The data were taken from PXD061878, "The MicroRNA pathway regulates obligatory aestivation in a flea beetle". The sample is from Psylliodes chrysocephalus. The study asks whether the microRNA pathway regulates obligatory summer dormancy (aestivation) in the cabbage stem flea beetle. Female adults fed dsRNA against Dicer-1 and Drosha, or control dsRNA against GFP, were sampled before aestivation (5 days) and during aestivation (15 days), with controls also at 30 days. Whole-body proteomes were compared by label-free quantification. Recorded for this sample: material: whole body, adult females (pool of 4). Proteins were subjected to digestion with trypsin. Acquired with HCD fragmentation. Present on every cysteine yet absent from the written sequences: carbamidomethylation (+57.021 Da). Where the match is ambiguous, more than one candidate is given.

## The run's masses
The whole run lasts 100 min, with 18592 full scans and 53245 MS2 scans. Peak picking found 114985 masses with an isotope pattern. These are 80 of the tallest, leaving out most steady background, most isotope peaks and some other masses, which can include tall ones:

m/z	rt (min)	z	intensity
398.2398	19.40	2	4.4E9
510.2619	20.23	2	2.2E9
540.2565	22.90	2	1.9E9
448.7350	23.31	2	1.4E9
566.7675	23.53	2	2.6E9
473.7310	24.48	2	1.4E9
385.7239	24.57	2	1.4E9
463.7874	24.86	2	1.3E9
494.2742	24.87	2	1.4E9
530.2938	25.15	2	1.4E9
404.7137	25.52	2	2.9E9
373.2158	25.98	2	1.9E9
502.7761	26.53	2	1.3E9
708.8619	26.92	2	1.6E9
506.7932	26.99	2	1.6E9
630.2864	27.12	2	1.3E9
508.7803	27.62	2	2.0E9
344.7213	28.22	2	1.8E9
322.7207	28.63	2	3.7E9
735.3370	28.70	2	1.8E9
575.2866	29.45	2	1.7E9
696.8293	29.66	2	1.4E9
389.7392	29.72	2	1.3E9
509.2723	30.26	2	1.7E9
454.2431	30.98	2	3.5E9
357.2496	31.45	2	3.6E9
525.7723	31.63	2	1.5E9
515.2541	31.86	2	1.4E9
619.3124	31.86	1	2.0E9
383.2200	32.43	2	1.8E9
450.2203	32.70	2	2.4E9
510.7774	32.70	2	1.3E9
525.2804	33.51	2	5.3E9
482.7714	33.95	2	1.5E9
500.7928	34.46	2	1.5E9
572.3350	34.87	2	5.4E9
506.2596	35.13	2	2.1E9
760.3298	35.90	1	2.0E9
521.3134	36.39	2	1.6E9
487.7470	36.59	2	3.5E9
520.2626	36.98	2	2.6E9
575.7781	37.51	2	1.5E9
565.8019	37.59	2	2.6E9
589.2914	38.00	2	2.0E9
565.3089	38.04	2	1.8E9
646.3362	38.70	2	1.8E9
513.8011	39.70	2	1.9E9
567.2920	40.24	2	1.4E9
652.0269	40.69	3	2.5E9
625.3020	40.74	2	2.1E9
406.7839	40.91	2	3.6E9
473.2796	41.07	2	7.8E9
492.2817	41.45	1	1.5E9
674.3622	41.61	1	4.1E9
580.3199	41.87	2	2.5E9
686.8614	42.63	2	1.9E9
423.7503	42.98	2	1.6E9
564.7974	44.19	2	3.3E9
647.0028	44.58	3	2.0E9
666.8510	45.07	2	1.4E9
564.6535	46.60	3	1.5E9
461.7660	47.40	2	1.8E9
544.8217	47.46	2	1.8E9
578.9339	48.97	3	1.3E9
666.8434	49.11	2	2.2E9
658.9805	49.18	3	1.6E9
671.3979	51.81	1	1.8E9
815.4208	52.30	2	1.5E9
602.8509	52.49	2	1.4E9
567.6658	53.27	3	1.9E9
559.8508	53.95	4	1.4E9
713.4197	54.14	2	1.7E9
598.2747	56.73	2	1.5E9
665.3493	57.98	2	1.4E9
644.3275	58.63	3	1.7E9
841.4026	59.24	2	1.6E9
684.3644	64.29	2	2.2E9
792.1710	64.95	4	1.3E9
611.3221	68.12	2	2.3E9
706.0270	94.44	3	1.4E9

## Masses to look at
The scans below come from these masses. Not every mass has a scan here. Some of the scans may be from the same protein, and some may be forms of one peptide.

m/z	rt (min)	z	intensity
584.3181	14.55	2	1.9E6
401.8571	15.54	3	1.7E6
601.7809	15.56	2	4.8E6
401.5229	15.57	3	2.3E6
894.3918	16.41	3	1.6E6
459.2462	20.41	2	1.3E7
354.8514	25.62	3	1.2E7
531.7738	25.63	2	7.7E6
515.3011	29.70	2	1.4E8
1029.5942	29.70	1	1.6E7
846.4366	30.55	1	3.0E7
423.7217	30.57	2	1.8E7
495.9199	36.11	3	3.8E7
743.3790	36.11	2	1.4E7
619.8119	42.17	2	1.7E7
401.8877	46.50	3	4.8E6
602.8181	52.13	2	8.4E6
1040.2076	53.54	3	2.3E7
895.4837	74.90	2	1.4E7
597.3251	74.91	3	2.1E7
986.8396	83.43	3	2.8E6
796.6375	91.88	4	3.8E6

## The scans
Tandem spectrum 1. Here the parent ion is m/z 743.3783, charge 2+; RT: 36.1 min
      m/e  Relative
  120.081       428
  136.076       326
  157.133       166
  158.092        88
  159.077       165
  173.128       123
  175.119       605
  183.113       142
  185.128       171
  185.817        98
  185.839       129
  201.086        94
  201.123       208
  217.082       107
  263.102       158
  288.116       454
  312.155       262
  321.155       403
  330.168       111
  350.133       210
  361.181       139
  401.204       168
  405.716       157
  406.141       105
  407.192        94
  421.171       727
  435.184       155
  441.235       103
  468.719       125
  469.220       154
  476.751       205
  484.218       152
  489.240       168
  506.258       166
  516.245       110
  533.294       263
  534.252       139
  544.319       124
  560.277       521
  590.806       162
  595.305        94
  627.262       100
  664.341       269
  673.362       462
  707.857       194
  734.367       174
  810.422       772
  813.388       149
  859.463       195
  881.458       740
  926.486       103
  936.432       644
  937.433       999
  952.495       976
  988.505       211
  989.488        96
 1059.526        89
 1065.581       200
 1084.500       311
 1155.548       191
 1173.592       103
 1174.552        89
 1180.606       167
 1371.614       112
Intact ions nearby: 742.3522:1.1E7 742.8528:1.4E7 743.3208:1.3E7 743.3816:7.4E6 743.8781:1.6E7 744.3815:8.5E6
Ions assigned: immonium F = 120.08, int. IA-CO = 157.13, y(1)-NH3 = 158.09, b(2) = 159.08, y(1) = 175.12, int. IA = 185.13, int. FD = 263.10, int. SFD = 350.13, y(3) = 361.18, y(7)++ = 405.72, b(4) = 421.17, y(8)++ = 441.24, y(9)++ = 476.75, y(4) = 489.24, a(5) = 506.26, b(5)-H2O = 516.25, y(10)++ = 533.29, b(5) = 534.25, y(5) = 560.28, y(11)++ = 590.81, y(12)++ = 664.34, y(6) = 673.36, y(13)++ = 707.86, p-H2O++ = 734.37, y(7) = 810.42, b(8) = 813.39, y(8) = 881.46, y(9) = 952.50, y(10) = 1065.58, y(11) = 1180.61
Suggested sequence: ASFDIAAHLAQGER
Reliability: 99%
Runners-up: none close
From: Maternal protein exuperantia (PSYICH_LOCUS9184, A0A9P0GGP8)
Looks chimeric with: ISEAFPEDEGVYK (2+, m/z 742.35): b(2) = 201.12, b(3) = 330.17, b(4) = 401.20, y(5) = 595.31, y(8) = 936.43

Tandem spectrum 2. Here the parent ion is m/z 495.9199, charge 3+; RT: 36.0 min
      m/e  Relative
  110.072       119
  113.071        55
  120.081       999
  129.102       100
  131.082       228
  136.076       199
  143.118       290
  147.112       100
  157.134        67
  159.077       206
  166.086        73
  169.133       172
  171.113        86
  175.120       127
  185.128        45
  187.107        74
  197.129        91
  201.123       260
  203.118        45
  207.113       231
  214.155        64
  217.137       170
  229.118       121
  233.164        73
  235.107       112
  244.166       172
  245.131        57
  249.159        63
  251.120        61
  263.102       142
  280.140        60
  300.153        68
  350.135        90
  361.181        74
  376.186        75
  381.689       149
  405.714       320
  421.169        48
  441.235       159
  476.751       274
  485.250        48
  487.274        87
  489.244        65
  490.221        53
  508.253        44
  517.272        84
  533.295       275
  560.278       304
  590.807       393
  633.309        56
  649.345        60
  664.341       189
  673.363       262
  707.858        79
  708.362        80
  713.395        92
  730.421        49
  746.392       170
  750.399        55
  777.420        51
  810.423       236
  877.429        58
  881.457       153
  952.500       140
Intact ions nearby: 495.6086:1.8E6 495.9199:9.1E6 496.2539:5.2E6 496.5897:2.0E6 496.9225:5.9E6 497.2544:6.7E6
The same neutral mass as scan 1, in a different charge state and at about the same time. Recurring here: scan 1's y(8), y(8)++, y(9), y(9)++, y(10)++, y(11)++, y(12)++ and y(13)++.
Ions assigned: immonium H = 110.07, immonium F = 120.08, a(2) = 131.08, int. IA-CO = 157.13, b(2) = 159.08, y(1) = 175.12, int. IA = 185.13, int. DI-CO = 201.12, int. SF-CO = 207.11, int. DI = 229.12, int. SF = 235.11, int. FD = 263.10, int. AAH = 280.14, int. DIA = 300.15, int. SFD = 350.14, y(3) = 361.18, int. FDI = 376.19, y(7)++ = 405.71, b(4) = 421.17, y(8)++ = 441.24, y(9)++ = 476.75, y(4) = 489.24, y(10)++ = 533.30, y(5) = 560.28, y(11)++ = 590.81, y(12)++ = 664.34, y(6) = 673.36, y(13)++ = 707.86, y(13)++ 13C = 708.36, y(7) = 810.42, y(8) = 881.46, y(9) = 952.50
Suggested sequence: ASFDIAAHLAQGER
Reliability: 99%
Runners-up: none close
From: Maternal protein exuperantia (PSYICH_LOCUS9184, A0A9P0GGP8)

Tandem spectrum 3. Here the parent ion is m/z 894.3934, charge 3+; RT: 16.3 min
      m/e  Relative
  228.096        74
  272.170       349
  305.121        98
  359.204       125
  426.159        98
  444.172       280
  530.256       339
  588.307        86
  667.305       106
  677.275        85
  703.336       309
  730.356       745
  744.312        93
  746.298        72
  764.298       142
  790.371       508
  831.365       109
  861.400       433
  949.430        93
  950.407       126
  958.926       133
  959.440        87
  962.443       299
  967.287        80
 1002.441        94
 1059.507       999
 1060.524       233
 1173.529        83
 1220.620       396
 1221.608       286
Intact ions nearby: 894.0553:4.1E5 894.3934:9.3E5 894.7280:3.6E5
Ions assigned: b(3)-H2O = 228.10, y(2) = 272.17, y(3) = 359.20, b(5)-H2O = 444.17, y(10)++ = 530.26, y(5) = 588.31, b(7) = 677.28, y(6) = 703.34, b(8)-H2O = 746.30, b(8) = 764.30, y(7) = 790.37, y(8) = 861.40, y(18)-NH3++ = 950.41, y(18)++ = 958.93, y(9) = 962.44, y(19)++ = 1002.44, y(10) = 1059.51, y(11) = 1173.53
Suggested sequence: SSASESQSPNTTTNDNPTASDQTSPR picked at isotope +1
Reliability: 90%
Runners-up: none close
From: Maternal protein exuperantia (PSYICH_LOCUS9184, A0A9P0GGP8)

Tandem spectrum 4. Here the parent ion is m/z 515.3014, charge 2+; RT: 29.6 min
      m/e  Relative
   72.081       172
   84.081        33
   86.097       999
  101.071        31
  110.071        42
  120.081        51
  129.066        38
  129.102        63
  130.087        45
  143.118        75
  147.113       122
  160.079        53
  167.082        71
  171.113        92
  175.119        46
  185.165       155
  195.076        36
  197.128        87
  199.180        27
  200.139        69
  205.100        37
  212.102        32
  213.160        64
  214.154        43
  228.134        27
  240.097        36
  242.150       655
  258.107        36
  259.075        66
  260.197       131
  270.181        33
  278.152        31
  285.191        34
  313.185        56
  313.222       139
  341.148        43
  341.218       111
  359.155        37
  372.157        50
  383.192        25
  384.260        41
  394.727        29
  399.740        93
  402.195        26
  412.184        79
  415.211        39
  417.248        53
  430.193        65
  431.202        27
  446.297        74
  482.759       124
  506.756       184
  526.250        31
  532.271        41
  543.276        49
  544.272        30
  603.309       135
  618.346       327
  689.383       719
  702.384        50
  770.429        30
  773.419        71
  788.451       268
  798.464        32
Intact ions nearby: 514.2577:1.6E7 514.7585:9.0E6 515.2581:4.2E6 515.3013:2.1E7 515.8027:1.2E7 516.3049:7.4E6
Ions assigned: immonium V = 72.08, immonium K-NH3 = 84.08, immonium L/I = 86.10, a(2) = 101.07, b(2) = 129.07, y(1)-H2O = 129.10, y(1)-NH3 = 130.09, int. GL-CO = 143.12, y(1) = 147.11, int. GL = 171.11, int. LV-CO = 185.17, int. LV = 213.16, a(3) = 214.15, int. VAG = 228.13, b(3) = 242.15, y(2) = 260.20, int. GLV = 270.18, a(4) = 313.22, b(4) = 341.22, int. GDSV = 359.16, y(8)++ = 394.73, y(4) = 446.30, y(6) = 618.35, y(7) = 689.38, y(8) = 788.45
Suggested sequence: AGLVAGDSVIK
Reliability: 99%
Runners-up: none close
From: PDZ and LIM domain protein Zasp (PSYICH_LOCUS8488, A0A9P0CZ39)

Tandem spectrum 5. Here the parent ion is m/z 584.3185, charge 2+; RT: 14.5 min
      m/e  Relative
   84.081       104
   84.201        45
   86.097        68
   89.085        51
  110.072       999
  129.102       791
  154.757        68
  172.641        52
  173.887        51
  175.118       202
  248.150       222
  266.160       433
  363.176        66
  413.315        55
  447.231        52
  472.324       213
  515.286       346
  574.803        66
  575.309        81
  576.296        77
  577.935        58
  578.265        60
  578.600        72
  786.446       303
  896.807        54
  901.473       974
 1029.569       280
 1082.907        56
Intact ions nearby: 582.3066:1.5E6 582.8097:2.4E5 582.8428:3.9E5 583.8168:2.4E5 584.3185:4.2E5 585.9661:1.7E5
Ions assigned: immonium K-NH3 = 84.08, immonium H = 110.07, y(1) = 175.12, b(2)-H2O = 248.15, b(2) = 266.16, b(3)-H2O = 363.18, b(8)++ = 447.23, y(4) = 472.32, y(9)++ = 515.29, p-NH3++ = 575.31, y(7) = 786.45, y(8) = 901.47, y(9) = 1029.57
Suggested sequence: HKDAQDVVVR picked at isotope +1
Reliability: 99%
Runners-up: none close
From: PDZ and LIM domain protein Zasp (PSYICH_LOCUS8488, A0A9P0CZ39)

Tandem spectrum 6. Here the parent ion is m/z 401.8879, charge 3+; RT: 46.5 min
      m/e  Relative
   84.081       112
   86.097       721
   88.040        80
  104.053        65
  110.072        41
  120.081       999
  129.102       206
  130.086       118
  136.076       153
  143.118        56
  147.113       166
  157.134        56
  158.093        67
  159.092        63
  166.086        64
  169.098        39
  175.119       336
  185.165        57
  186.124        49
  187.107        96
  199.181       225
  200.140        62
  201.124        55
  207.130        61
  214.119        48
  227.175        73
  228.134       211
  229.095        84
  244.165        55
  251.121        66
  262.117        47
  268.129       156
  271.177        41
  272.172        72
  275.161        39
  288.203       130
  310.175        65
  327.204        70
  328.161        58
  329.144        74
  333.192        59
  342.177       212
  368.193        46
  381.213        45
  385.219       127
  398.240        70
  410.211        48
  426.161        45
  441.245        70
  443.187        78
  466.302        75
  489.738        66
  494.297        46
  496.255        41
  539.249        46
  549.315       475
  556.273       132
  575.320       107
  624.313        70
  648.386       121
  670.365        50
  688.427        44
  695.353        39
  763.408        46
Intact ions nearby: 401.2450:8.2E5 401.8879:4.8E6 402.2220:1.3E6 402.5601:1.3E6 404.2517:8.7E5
Ions assigned: immonium L/I = 86.10, immonium D = 88.04, immonium F = 120.08, y(1)-NH3 = 158.09, y(1) = 175.12, int. NV-CO = 186.12, a(2) = 200.14, int. NV = 214.12, b(2) = 228.13, int. NN = 229.10, int. FN = 262.12, y(2)-NH3 = 271.18, y(4)++ = 275.16, y(2) = 288.20, int. NNV = 328.16, int. NVD = 329.14, b(3) = 342.18, y(3)-NH3 = 385.22, b(4) = 441.25, int. NNVD = 443.19, b(5)-NH3 = 539.25, y(4) = 549.32, b(5) = 556.27, y(5) = 648.39, y(6) = 763.41
Suggested sequence: INNVDVFNLR
Reliability: 99%
Runners-up: none close
From: PDZ and LIM domain protein Zasp (PSYICH_LOCUS8488, A0A9P0CZ39)

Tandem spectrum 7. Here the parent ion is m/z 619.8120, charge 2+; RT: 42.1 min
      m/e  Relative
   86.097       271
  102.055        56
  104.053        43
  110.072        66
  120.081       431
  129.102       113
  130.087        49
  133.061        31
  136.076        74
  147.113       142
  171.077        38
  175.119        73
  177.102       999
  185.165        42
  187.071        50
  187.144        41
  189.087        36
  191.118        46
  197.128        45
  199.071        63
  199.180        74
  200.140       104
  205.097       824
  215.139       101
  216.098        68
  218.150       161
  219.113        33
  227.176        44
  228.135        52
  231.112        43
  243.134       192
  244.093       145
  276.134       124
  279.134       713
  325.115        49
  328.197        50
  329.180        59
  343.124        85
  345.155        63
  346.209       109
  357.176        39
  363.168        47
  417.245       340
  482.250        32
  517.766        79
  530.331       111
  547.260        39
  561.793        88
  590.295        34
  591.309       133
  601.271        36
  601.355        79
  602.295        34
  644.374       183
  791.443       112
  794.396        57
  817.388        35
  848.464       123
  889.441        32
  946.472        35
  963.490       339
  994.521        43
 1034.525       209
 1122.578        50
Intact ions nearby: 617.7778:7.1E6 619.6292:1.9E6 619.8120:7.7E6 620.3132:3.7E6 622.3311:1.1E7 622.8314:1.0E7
Ions assigned: immonium L/I = 86.10, immonium F = 120.08, y(1)-H2O = 129.10, y(1)-NH3 = 130.09, y(1) = 147.11, a(2) = 177.10, int. AN[Deamidated] = 187.07, int. FA-CO = 191.12, y(2)-H2O = 200.14, b(2) = 205.10, y(2) = 218.15, int. FA = 219.11, int. NI = 228.14, int. AN[Deamidated]G = 244.09, b(3) = 276.13, y(3)-H2O = 328.20, y(3)-NH3 = 329.18, y(3) = 346.21, y(4) = 417.25, y(9)++ = 482.25, y(10)++ = 517.77, y(5) = 530.33, y(11)++ = 591.31, y(6) = 644.37, y(7) = 791.44, y(8) = 848.46, y(9)-NH3 = 946.47, y(9) = 963.49, y(10) = 1034.53
Suggested sequence: GFAN[Deamidated]GFNIAQAK
Reliability: 99%
Runners-up: none close
From: Maternal protein exuperantia (PSYICH_LOCUS9184, A0A9P0GGP8)

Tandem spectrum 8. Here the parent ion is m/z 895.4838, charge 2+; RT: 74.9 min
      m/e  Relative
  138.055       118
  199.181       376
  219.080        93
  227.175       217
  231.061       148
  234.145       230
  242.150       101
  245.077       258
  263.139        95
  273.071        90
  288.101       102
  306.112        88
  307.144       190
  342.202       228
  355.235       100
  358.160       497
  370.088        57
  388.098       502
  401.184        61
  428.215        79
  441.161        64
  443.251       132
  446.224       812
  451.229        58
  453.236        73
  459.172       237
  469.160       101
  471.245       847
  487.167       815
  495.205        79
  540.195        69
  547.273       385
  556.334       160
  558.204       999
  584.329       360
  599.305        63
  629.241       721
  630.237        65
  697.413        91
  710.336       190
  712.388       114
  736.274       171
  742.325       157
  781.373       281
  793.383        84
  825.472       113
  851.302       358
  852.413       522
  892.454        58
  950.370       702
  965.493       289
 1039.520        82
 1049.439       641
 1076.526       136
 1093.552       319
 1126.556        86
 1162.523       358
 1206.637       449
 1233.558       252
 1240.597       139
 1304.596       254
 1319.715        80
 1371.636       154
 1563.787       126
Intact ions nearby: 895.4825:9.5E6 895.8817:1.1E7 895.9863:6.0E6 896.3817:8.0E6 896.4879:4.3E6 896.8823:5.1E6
Ions assigned: a(2) = 199.18, b(2) = 227.18, y(2) = 234.15, b(3) = 342.20, int. IIQ = 355.24, int. IDE = 358.16, y(4)-H2O = 428.22, a(4) = 443.25, y(4) = 446.22, b(4)-H2O = 453.24, b(4) = 471.25, y(5) = 547.27, a(5) = 556.33, b(5) = 584.33, b(6) = 697.41, y(6) = 710.34, y(7) = 781.37, b(7) = 825.47, y(8) = 852.41, y(9) = 965.49, y(10)-NH3 = 1076.53, y(10) = 1093.55, y(11) = 1206.64, y(12) = 1319.72, y(14) = 1563.79
Suggested sequence: LIDEIIQIAAYTPDSK
Reliability: 99%
Runners-up: none close
From: Maternal protein exuperantia (PSYICH_LOCUS9184, A0A9P0GGP8)

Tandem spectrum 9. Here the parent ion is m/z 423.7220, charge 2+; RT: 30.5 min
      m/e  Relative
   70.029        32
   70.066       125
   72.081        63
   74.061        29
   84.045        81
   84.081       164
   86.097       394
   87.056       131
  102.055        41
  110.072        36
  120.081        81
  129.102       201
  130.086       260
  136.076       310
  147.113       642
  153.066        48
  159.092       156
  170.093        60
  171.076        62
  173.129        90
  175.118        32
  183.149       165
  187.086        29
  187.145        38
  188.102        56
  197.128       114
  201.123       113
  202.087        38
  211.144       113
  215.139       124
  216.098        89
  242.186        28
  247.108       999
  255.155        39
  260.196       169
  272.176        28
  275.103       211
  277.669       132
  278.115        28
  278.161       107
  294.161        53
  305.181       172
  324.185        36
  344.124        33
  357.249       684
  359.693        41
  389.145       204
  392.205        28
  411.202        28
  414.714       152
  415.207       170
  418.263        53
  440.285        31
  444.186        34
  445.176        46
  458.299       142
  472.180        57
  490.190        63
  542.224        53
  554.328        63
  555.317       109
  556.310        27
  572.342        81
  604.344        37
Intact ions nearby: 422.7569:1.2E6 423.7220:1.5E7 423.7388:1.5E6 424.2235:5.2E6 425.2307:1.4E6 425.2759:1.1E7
Ions assigned: immonium P = 70.07, immonium T = 74.06, a(1) = 84.05, immonium K-NH3 = 84.08, immonium L/I = 86.10, immonium N = 87.06, y(1)-H2O = 129.10, y(1)-NH3 = 130.09, immonium Y = 136.08, y(1) = 147.11, int. PL-CO = 183.15, int. NT-CO = 188.10, int. PL = 211.14, int. NT = 216.10, y(2)-H2O = 242.19, a(2) = 247.11, y(2) = 260.20, b(2) = 275.10, y(5)-H2O++ = 277.67, int. YN = 278.12, y(5)-NH3++ = 278.16, y(3) = 357.25, y(6)-NH3++ = 359.69, b(3) = 389.15, p-H2O++ = 414.71, p-NH3++ = 415.21, y(4)-H2O = 440.29, y(4) = 458.30, b(4)-H2O = 472.18, b(4) = 490.19, y(5)-H2O = 554.33, y(5)-NH3 = 555.32, y(5) = 572.34
Suggested sequence: [Gln->pyro-Glu]-QYNTPLK
Reliability: 99%
Runners-up: none close
From: PDZ and LIM domain protein Zasp (PSYICH_LOCUS8488, A0A9P0CZ39)

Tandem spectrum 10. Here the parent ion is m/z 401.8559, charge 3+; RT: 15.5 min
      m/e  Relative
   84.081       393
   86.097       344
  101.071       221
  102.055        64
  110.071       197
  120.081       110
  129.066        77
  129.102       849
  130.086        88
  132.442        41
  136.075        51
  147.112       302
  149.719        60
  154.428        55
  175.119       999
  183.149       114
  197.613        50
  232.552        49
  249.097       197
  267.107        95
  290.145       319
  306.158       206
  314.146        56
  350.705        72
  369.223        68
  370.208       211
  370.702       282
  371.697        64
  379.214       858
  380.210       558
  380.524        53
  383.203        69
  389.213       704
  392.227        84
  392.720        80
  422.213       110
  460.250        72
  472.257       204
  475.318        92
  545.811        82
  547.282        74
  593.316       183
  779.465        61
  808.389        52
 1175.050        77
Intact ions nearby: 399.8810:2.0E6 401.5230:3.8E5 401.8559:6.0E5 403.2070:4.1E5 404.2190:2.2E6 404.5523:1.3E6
Ions assigned: a(2) = 101.07, immonium E = 102.06, immonium H = 110.07, immonium F = 120.08, b(2) = 129.07, y(1) = 175.12, y(2) = 290.15, y(3) = 389.21, y(4) = 460.25, y(5) = 547.28, y(7) = 808.39
Suggested sequence: GAEHFNSAVDR picked at isotope +1
Reliability: 99%
Runners-up: none close
From: Maternal protein exuperantia (PSYICH_LOCUS9184, A0A9P0GGP8)

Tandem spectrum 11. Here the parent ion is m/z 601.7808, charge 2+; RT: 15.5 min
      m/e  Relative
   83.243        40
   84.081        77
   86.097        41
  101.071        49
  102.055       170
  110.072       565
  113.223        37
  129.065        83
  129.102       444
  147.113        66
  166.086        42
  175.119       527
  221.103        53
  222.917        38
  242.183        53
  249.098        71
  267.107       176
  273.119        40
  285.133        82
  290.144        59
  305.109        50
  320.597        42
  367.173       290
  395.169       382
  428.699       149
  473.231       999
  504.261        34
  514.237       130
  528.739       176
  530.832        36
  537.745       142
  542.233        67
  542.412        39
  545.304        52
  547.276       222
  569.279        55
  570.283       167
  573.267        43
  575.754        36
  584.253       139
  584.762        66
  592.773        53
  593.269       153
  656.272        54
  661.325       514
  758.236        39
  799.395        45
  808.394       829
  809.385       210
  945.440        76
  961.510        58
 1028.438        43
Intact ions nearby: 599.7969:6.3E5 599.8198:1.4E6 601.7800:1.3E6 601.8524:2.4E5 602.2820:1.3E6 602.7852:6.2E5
Ions assigned: a(2) = 101.07, immonium E = 102.06, immonium H = 110.07, b(2) = 129.07, y(1) = 175.12, int. EH-H2O = 249.10, int. EH = 267.11, y(2)-NH3 = 273.12, int. HF = 285.13, y(2) = 290.14, a(4) = 367.17, b(4) = 395.17, y(8)++ = 473.23, a(5) = 514.24, y(9)-H2O++ = 528.74, y(9)++ = 537.75, b(5) = 542.23, y(5) = 547.28, y(10)++ = 573.27, p-H2O++ = 592.77, p-NH3++ = 593.27, b(6) = 656.27, y(6) = 661.33, y(7) = 808.39, y(8) = 945.44, b(10) = 1028.44
Suggested sequence: GAEHFNSAVDR
Reliability: 99%
Runners-up: none close
From: Maternal protein exuperantia (PSYICH_LOCUS9184, A0A9P0GGP8)

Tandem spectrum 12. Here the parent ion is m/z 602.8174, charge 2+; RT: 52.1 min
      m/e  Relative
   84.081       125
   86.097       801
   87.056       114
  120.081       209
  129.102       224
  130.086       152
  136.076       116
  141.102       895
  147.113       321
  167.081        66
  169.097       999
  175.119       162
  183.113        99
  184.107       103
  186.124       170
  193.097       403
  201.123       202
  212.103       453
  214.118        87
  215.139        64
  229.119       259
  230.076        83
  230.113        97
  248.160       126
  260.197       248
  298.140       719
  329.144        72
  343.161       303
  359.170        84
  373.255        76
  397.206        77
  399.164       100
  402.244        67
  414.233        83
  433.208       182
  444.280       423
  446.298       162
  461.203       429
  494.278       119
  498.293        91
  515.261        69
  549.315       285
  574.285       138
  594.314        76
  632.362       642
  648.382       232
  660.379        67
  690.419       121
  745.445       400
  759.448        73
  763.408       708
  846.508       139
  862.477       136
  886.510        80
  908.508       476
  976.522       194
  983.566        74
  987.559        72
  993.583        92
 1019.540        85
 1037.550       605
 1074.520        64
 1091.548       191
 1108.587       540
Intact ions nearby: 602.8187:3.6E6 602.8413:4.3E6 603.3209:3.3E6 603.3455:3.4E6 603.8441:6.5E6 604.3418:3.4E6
Relative to scan 6, the neutral mass is about 0.98 Da heavier. Shared peaks include that scan's y(1), y(4), y(5) and y(6). Shifted by that mass: scan 6's b(2) to 229.12, b(3) to 343.16.
Ions assigned: immonium L/I = 86.10, immonium N = 87.06, immonium F = 120.08, y(1) = 175.12, a(2) = 201.12, b(2) = 229.12, int. N[Deamidated]NV = 329.14, b(3) = 343.16, y(3) = 402.24, y(4) = 549.32, y(5) = 648.38, y(6) = 763.41, y(7) = 862.48, y(8) = 976.52, y(9)-NH3 = 1074.52, y(9) = 1091.55
Suggested sequence: IN[Deamidated]NVDVFNLR
Reliability: 99%
Runners-up: none close
From: PDZ and LIM domain protein Zasp (PSYICH_LOCUS8488, A0A9P0CZ39)

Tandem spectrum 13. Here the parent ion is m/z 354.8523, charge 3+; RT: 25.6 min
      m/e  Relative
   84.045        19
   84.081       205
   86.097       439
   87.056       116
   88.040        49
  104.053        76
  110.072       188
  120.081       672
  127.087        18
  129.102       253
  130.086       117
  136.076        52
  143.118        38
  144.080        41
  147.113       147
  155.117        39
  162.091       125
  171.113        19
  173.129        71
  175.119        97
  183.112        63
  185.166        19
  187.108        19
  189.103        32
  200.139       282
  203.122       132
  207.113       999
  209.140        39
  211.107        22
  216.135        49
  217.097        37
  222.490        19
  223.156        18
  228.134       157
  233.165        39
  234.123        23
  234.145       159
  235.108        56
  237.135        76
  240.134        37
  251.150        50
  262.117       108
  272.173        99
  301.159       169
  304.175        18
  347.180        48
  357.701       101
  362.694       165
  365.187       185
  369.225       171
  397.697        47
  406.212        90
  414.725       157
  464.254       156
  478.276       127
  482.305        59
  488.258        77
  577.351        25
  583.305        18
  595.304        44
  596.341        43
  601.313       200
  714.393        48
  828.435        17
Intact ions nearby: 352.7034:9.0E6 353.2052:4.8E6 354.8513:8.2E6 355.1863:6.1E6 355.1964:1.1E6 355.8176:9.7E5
Ions assigned: immonium K-NH3 = 84.08, immonium L/I = 86.10, immonium N = 87.06, immonium M = 104.05, immonium H = 110.07, immonium F = 120.08, y(1)-H2O = 129.10, y(1)-NH3 = 130.09, y(1) = 147.11, int. NL-CO = 200.14, a(2) = 207.11, int. HV-CO = 209.14, y(2)-H2O = 216.14, b(2)-H2O = 217.10, int. LH-CO = 223.16, int. NL = 228.13, int. FN-CO = 234.12, y(2) = 234.15, b(2) = 235.11, int. HV = 237.14, int. LH = 251.15, int. FN = 262.12, y(5)++ = 301.16, y(3)-H2O = 347.18, y(6)++ = 357.70, y(3) = 365.19, y(7)-NH3++ = 406.21, y(7)++ = 414.73, y(4) = 464.25, y(8)++ = 488.26, y(5)-H2O = 583.31, y(5) = 601.31, y(6) = 714.39, y(7) = 828.44
Suggested sequence: SFNLHVMSK
Reliability: 99%
Runners-up: none close
From: Maternal protein exuperantia (PSYICH_LOCUS9184, A0A9P0GGP8)

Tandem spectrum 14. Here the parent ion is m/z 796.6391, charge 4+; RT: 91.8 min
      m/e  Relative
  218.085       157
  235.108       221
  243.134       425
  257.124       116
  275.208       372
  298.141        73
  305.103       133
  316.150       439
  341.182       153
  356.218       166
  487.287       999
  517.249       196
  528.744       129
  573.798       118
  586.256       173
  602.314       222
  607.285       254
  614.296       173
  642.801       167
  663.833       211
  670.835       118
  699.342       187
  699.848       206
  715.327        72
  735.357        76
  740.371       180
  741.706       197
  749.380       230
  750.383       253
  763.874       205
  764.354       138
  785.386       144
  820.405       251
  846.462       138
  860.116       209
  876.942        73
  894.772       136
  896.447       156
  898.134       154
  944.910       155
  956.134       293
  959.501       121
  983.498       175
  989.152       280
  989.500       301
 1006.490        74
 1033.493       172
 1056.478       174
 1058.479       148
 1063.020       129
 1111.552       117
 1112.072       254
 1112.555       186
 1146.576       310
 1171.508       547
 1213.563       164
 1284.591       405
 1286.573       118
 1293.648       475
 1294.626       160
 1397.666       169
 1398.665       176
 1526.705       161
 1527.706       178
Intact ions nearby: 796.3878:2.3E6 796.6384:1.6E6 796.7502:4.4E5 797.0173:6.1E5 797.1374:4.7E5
Ions assigned: int. LE = 243.13, int. ANA = 257.12, y(2) = 275.21, b(3)-H2O = 298.14, b(3) = 316.15, int. PDK = 341.18, int. ELL = 356.22, y(4) = 487.29, y(8)++ = 528.74, y(9)++ = 586.26, y(5) = 602.31, y(10)++ = 642.80, y(11)++ = 699.34, y(11)++ 13C = 699.85, b(13)++ = 715.33, y(6) = 749.38, y(6) 13C = 750.38, y(12)++ = 763.87, y(13)++ = 820.41, y(14)++ = 876.94, y(7) = 896.45, y(24)+++ = 956.13, y(25)+++ = 989.15, y(8) = 1056.48, b(10) = 1058.48, y(9) = 1171.51, y(10) = 1284.59, y(11) = 1397.67, y(11) 13C = 1398.67, y(12) = 1526.71, y(12) 13C = 1527.71
Suggested sequence: SEVANAQDKDLEELLEILDCFFDPDKK picked at isotope +2
Reliability: 99%
Runners-up: none close
From: Maternal protein exuperantia (PSYICH_LOCUS9184, A0A9P0GGP8)

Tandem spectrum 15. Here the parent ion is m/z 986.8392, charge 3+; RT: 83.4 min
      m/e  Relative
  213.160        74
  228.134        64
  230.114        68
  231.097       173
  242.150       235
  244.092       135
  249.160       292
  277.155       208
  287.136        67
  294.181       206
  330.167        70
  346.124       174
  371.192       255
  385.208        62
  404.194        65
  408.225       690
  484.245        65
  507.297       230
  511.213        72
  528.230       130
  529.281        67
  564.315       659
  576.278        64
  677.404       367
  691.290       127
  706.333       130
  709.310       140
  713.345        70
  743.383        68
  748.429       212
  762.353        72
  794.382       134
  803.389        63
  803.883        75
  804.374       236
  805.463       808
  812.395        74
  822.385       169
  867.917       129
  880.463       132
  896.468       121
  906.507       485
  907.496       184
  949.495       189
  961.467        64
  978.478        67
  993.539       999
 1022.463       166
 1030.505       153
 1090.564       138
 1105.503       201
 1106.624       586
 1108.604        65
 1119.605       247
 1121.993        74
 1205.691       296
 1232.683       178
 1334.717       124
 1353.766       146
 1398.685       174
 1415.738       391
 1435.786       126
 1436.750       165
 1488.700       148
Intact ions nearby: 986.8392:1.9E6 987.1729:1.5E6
Ions assigned: int. VL = 213.16, int. QT = 230.11, int. ET = 231.10, int. GAL = 242.15, a(2) = 249.16, b(2) = 277.16, int. SAQ = 287.14, y(2) = 294.18, int. ESI = 330.17, int. SEE = 346.12, y(3) = 408.23, y(4) = 507.30, y(5) = 564.32, y(6) = 677.40, b(6)-H2O = 691.29, b(6) = 709.31, y(7) = 748.43, b(7)-H2O = 804.37, y(8) = 805.46, b(7) = 822.39, y(9) = 906.51, y(10) = 993.54, b(9) = 1022.46, b(10)-H2O = 1105.50, y(11) = 1106.62, y(12) = 1205.69, y(13) = 1334.72, y(14) = 1435.79
Suggested sequence: LYSEESIAETLSAQTEVLSTGALGVNFK picked at isotope +1
Reliability: 99%
Runners-up: none close
From: PDZ and LIM domain protein Zasp (PSYICH_LOCUS8488, A0A9P0CZ39)

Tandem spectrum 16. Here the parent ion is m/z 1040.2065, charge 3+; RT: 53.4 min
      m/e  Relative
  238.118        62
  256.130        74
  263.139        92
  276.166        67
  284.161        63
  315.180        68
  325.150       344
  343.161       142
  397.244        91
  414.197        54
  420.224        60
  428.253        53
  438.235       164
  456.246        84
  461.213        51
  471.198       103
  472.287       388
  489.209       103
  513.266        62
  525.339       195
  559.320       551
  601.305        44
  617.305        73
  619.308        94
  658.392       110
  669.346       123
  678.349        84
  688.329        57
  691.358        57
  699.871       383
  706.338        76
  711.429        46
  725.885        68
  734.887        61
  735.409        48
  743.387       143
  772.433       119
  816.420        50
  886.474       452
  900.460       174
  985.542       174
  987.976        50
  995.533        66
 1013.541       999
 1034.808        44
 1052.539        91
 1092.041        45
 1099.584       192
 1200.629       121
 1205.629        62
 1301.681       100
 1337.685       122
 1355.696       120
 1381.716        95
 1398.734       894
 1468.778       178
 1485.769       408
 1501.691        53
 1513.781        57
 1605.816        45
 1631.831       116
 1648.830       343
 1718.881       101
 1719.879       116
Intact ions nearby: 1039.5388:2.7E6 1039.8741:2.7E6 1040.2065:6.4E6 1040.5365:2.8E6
Ions assigned: int. PTG-H2O = 238.12, int. PTG = 256.13, y(2) = 276.17, int. PSV = 284.16, int. WK = 315.18, int. PTGS = 343.16, int. PSVI = 397.24, int. PTTN = 414.20, int. PTGSI = 456.25, a(5) = 461.21, b(5)-H2O = 471.20, y(4) = 472.29, b(5) = 489.21, int. PTTNV = 513.27, y(5) = 559.32, b(6) = 617.31, int. PTGSIY = 619.31, y(6) = 658.39, b(14)-H2O++ = 669.35, b(14)++ = 678.35, y(13)-NH3++ = 691.36, y(13)++ = 699.87, b(15)-H2O++ = 725.89, b(15)++ = 734.89, y(14)++ = 743.39, y(7) = 772.43, b(16)++ = 816.42, y(8) = 886.47, b(9) = 900.46, y(9) = 985.54, b(10)-H2O = 995.53, b(10) = 1013.54, y(20)++ = 1052.54, y(10) = 1099.58, y(11) = 1200.63, y(12) = 1301.68, b(14)-H2O = 1337.69, b(14) = 1355.70, y(13)-NH3 = 1381.72, y(13) = 1398.73, b(15) = 1468.78, y(14) = 1485.77, b(16) = 1631.83, y(15) = 1648.83, b(17) = 1718.88, b(17) 13C = 1719.88
Suggested sequence: GGSTWKPSVIPTGSIYSPTTNVNNVSPVTR picked at isotope +2
Reliability: 99%
Runners-up: none close
From: PDZ and LIM domain protein Zasp (PSYICH_LOCUS8488, A0A9P0CZ39)

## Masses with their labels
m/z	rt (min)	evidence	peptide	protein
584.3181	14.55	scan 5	HKDAQDVVVR picked at isotope +1	PDZ and LIM domain protein Zasp (A0A9P0CZ39)
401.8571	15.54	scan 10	GAEHFNSAVDR picked at isotope +1	Maternal protein exuperantia (A0A9P0GGP8)
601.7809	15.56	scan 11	GAEHFNSAVDR	Maternal protein exuperantia (A0A9P0GGP8)
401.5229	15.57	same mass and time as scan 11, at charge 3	GAEHFNSAVDR	Maternal protein exuperantia (A0A9P0GGP8)
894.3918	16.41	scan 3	SSASESQSPNTTTNDNPTASDQTSPR picked at isotope +1	Maternal protein exuperantia (A0A9P0GGP8)
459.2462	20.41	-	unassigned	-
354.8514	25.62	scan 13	SFNLHVMSK	Maternal protein exuperantia (A0A9P0GGP8)
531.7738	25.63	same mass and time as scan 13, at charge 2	SFNLHVMSK	Maternal protein exuperantia (A0A9P0GGP8)
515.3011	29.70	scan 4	AGLVAGDSVIK	PDZ and LIM domain protein Zasp (A0A9P0CZ39)
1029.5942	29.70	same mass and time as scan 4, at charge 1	AGLVAGDSVIK	PDZ and LIM domain protein Zasp (A0A9P0CZ39)
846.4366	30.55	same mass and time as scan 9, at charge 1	[Gln->pyro-Glu]-QYNTPLK	PDZ and LIM domain protein Zasp (A0A9P0CZ39)
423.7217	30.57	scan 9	[Gln->pyro-Glu]-QYNTPLK	PDZ and LIM domain protein Zasp (A0A9P0CZ39)
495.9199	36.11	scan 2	ASFDIAAHLAQGER	Maternal protein exuperantia (A0A9P0GGP8)
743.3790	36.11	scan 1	ASFDIAAHLAQGER	Maternal protein exuperantia (A0A9P0GGP8)
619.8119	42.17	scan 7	GFAN[Deamidated]GFNIAQAK	Maternal protein exuperantia (A0A9P0GGP8)
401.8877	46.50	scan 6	INNVDVFNLR	PDZ and LIM domain protein Zasp (A0A9P0CZ39)
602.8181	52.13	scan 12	IN[Deamidated]NVDVFNLR	PDZ and LIM domain protein Zasp (A0A9P0CZ39)
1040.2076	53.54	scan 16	GGSTWKPSVIPTGSIYSPTTNVNNVSPVTR picked at isotope +2	PDZ and LIM domain protein Zasp (A0A9P0CZ39)
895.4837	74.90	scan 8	LIDEIIQIAAYTPDSK	Maternal protein exuperantia (A0A9P0GGP8)
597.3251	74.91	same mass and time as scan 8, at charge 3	LIDEIIQIAAYTPDSK	Maternal protein exuperantia (A0A9P0GGP8)
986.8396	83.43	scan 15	LYSEESIAETLSAQTEVLSTGALGVNFK picked at isotope +1	PDZ and LIM domain protein Zasp (A0A9P0CZ39)
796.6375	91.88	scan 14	SEVANAQDKDLEELLEILDCFFDPDKK picked at isotope +2	Maternal protein exuperantia (A0A9P0GGP8)

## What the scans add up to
- Scans 1, 2, 3, 7, 8, 10, 11, 13 and 14: 7 peptides of Maternal protein exuperantia (PSYICH_LOCUS9184, A0A9P0GGP8). These scans cover residues 46-61, 163-174, 181-189, 195-205, 208-221, 324-350 and 377-402 of its 435 residues.
- Scans 4, 5, 6, 9, 12, 15 and 16: 6 peptides of PDZ and LIM domain protein Zasp (PSYICH_LOCUS8488, A0A9P0CZ39). These scans cover residues 10-40, 52-81 and 124-158 of its 1545 residues.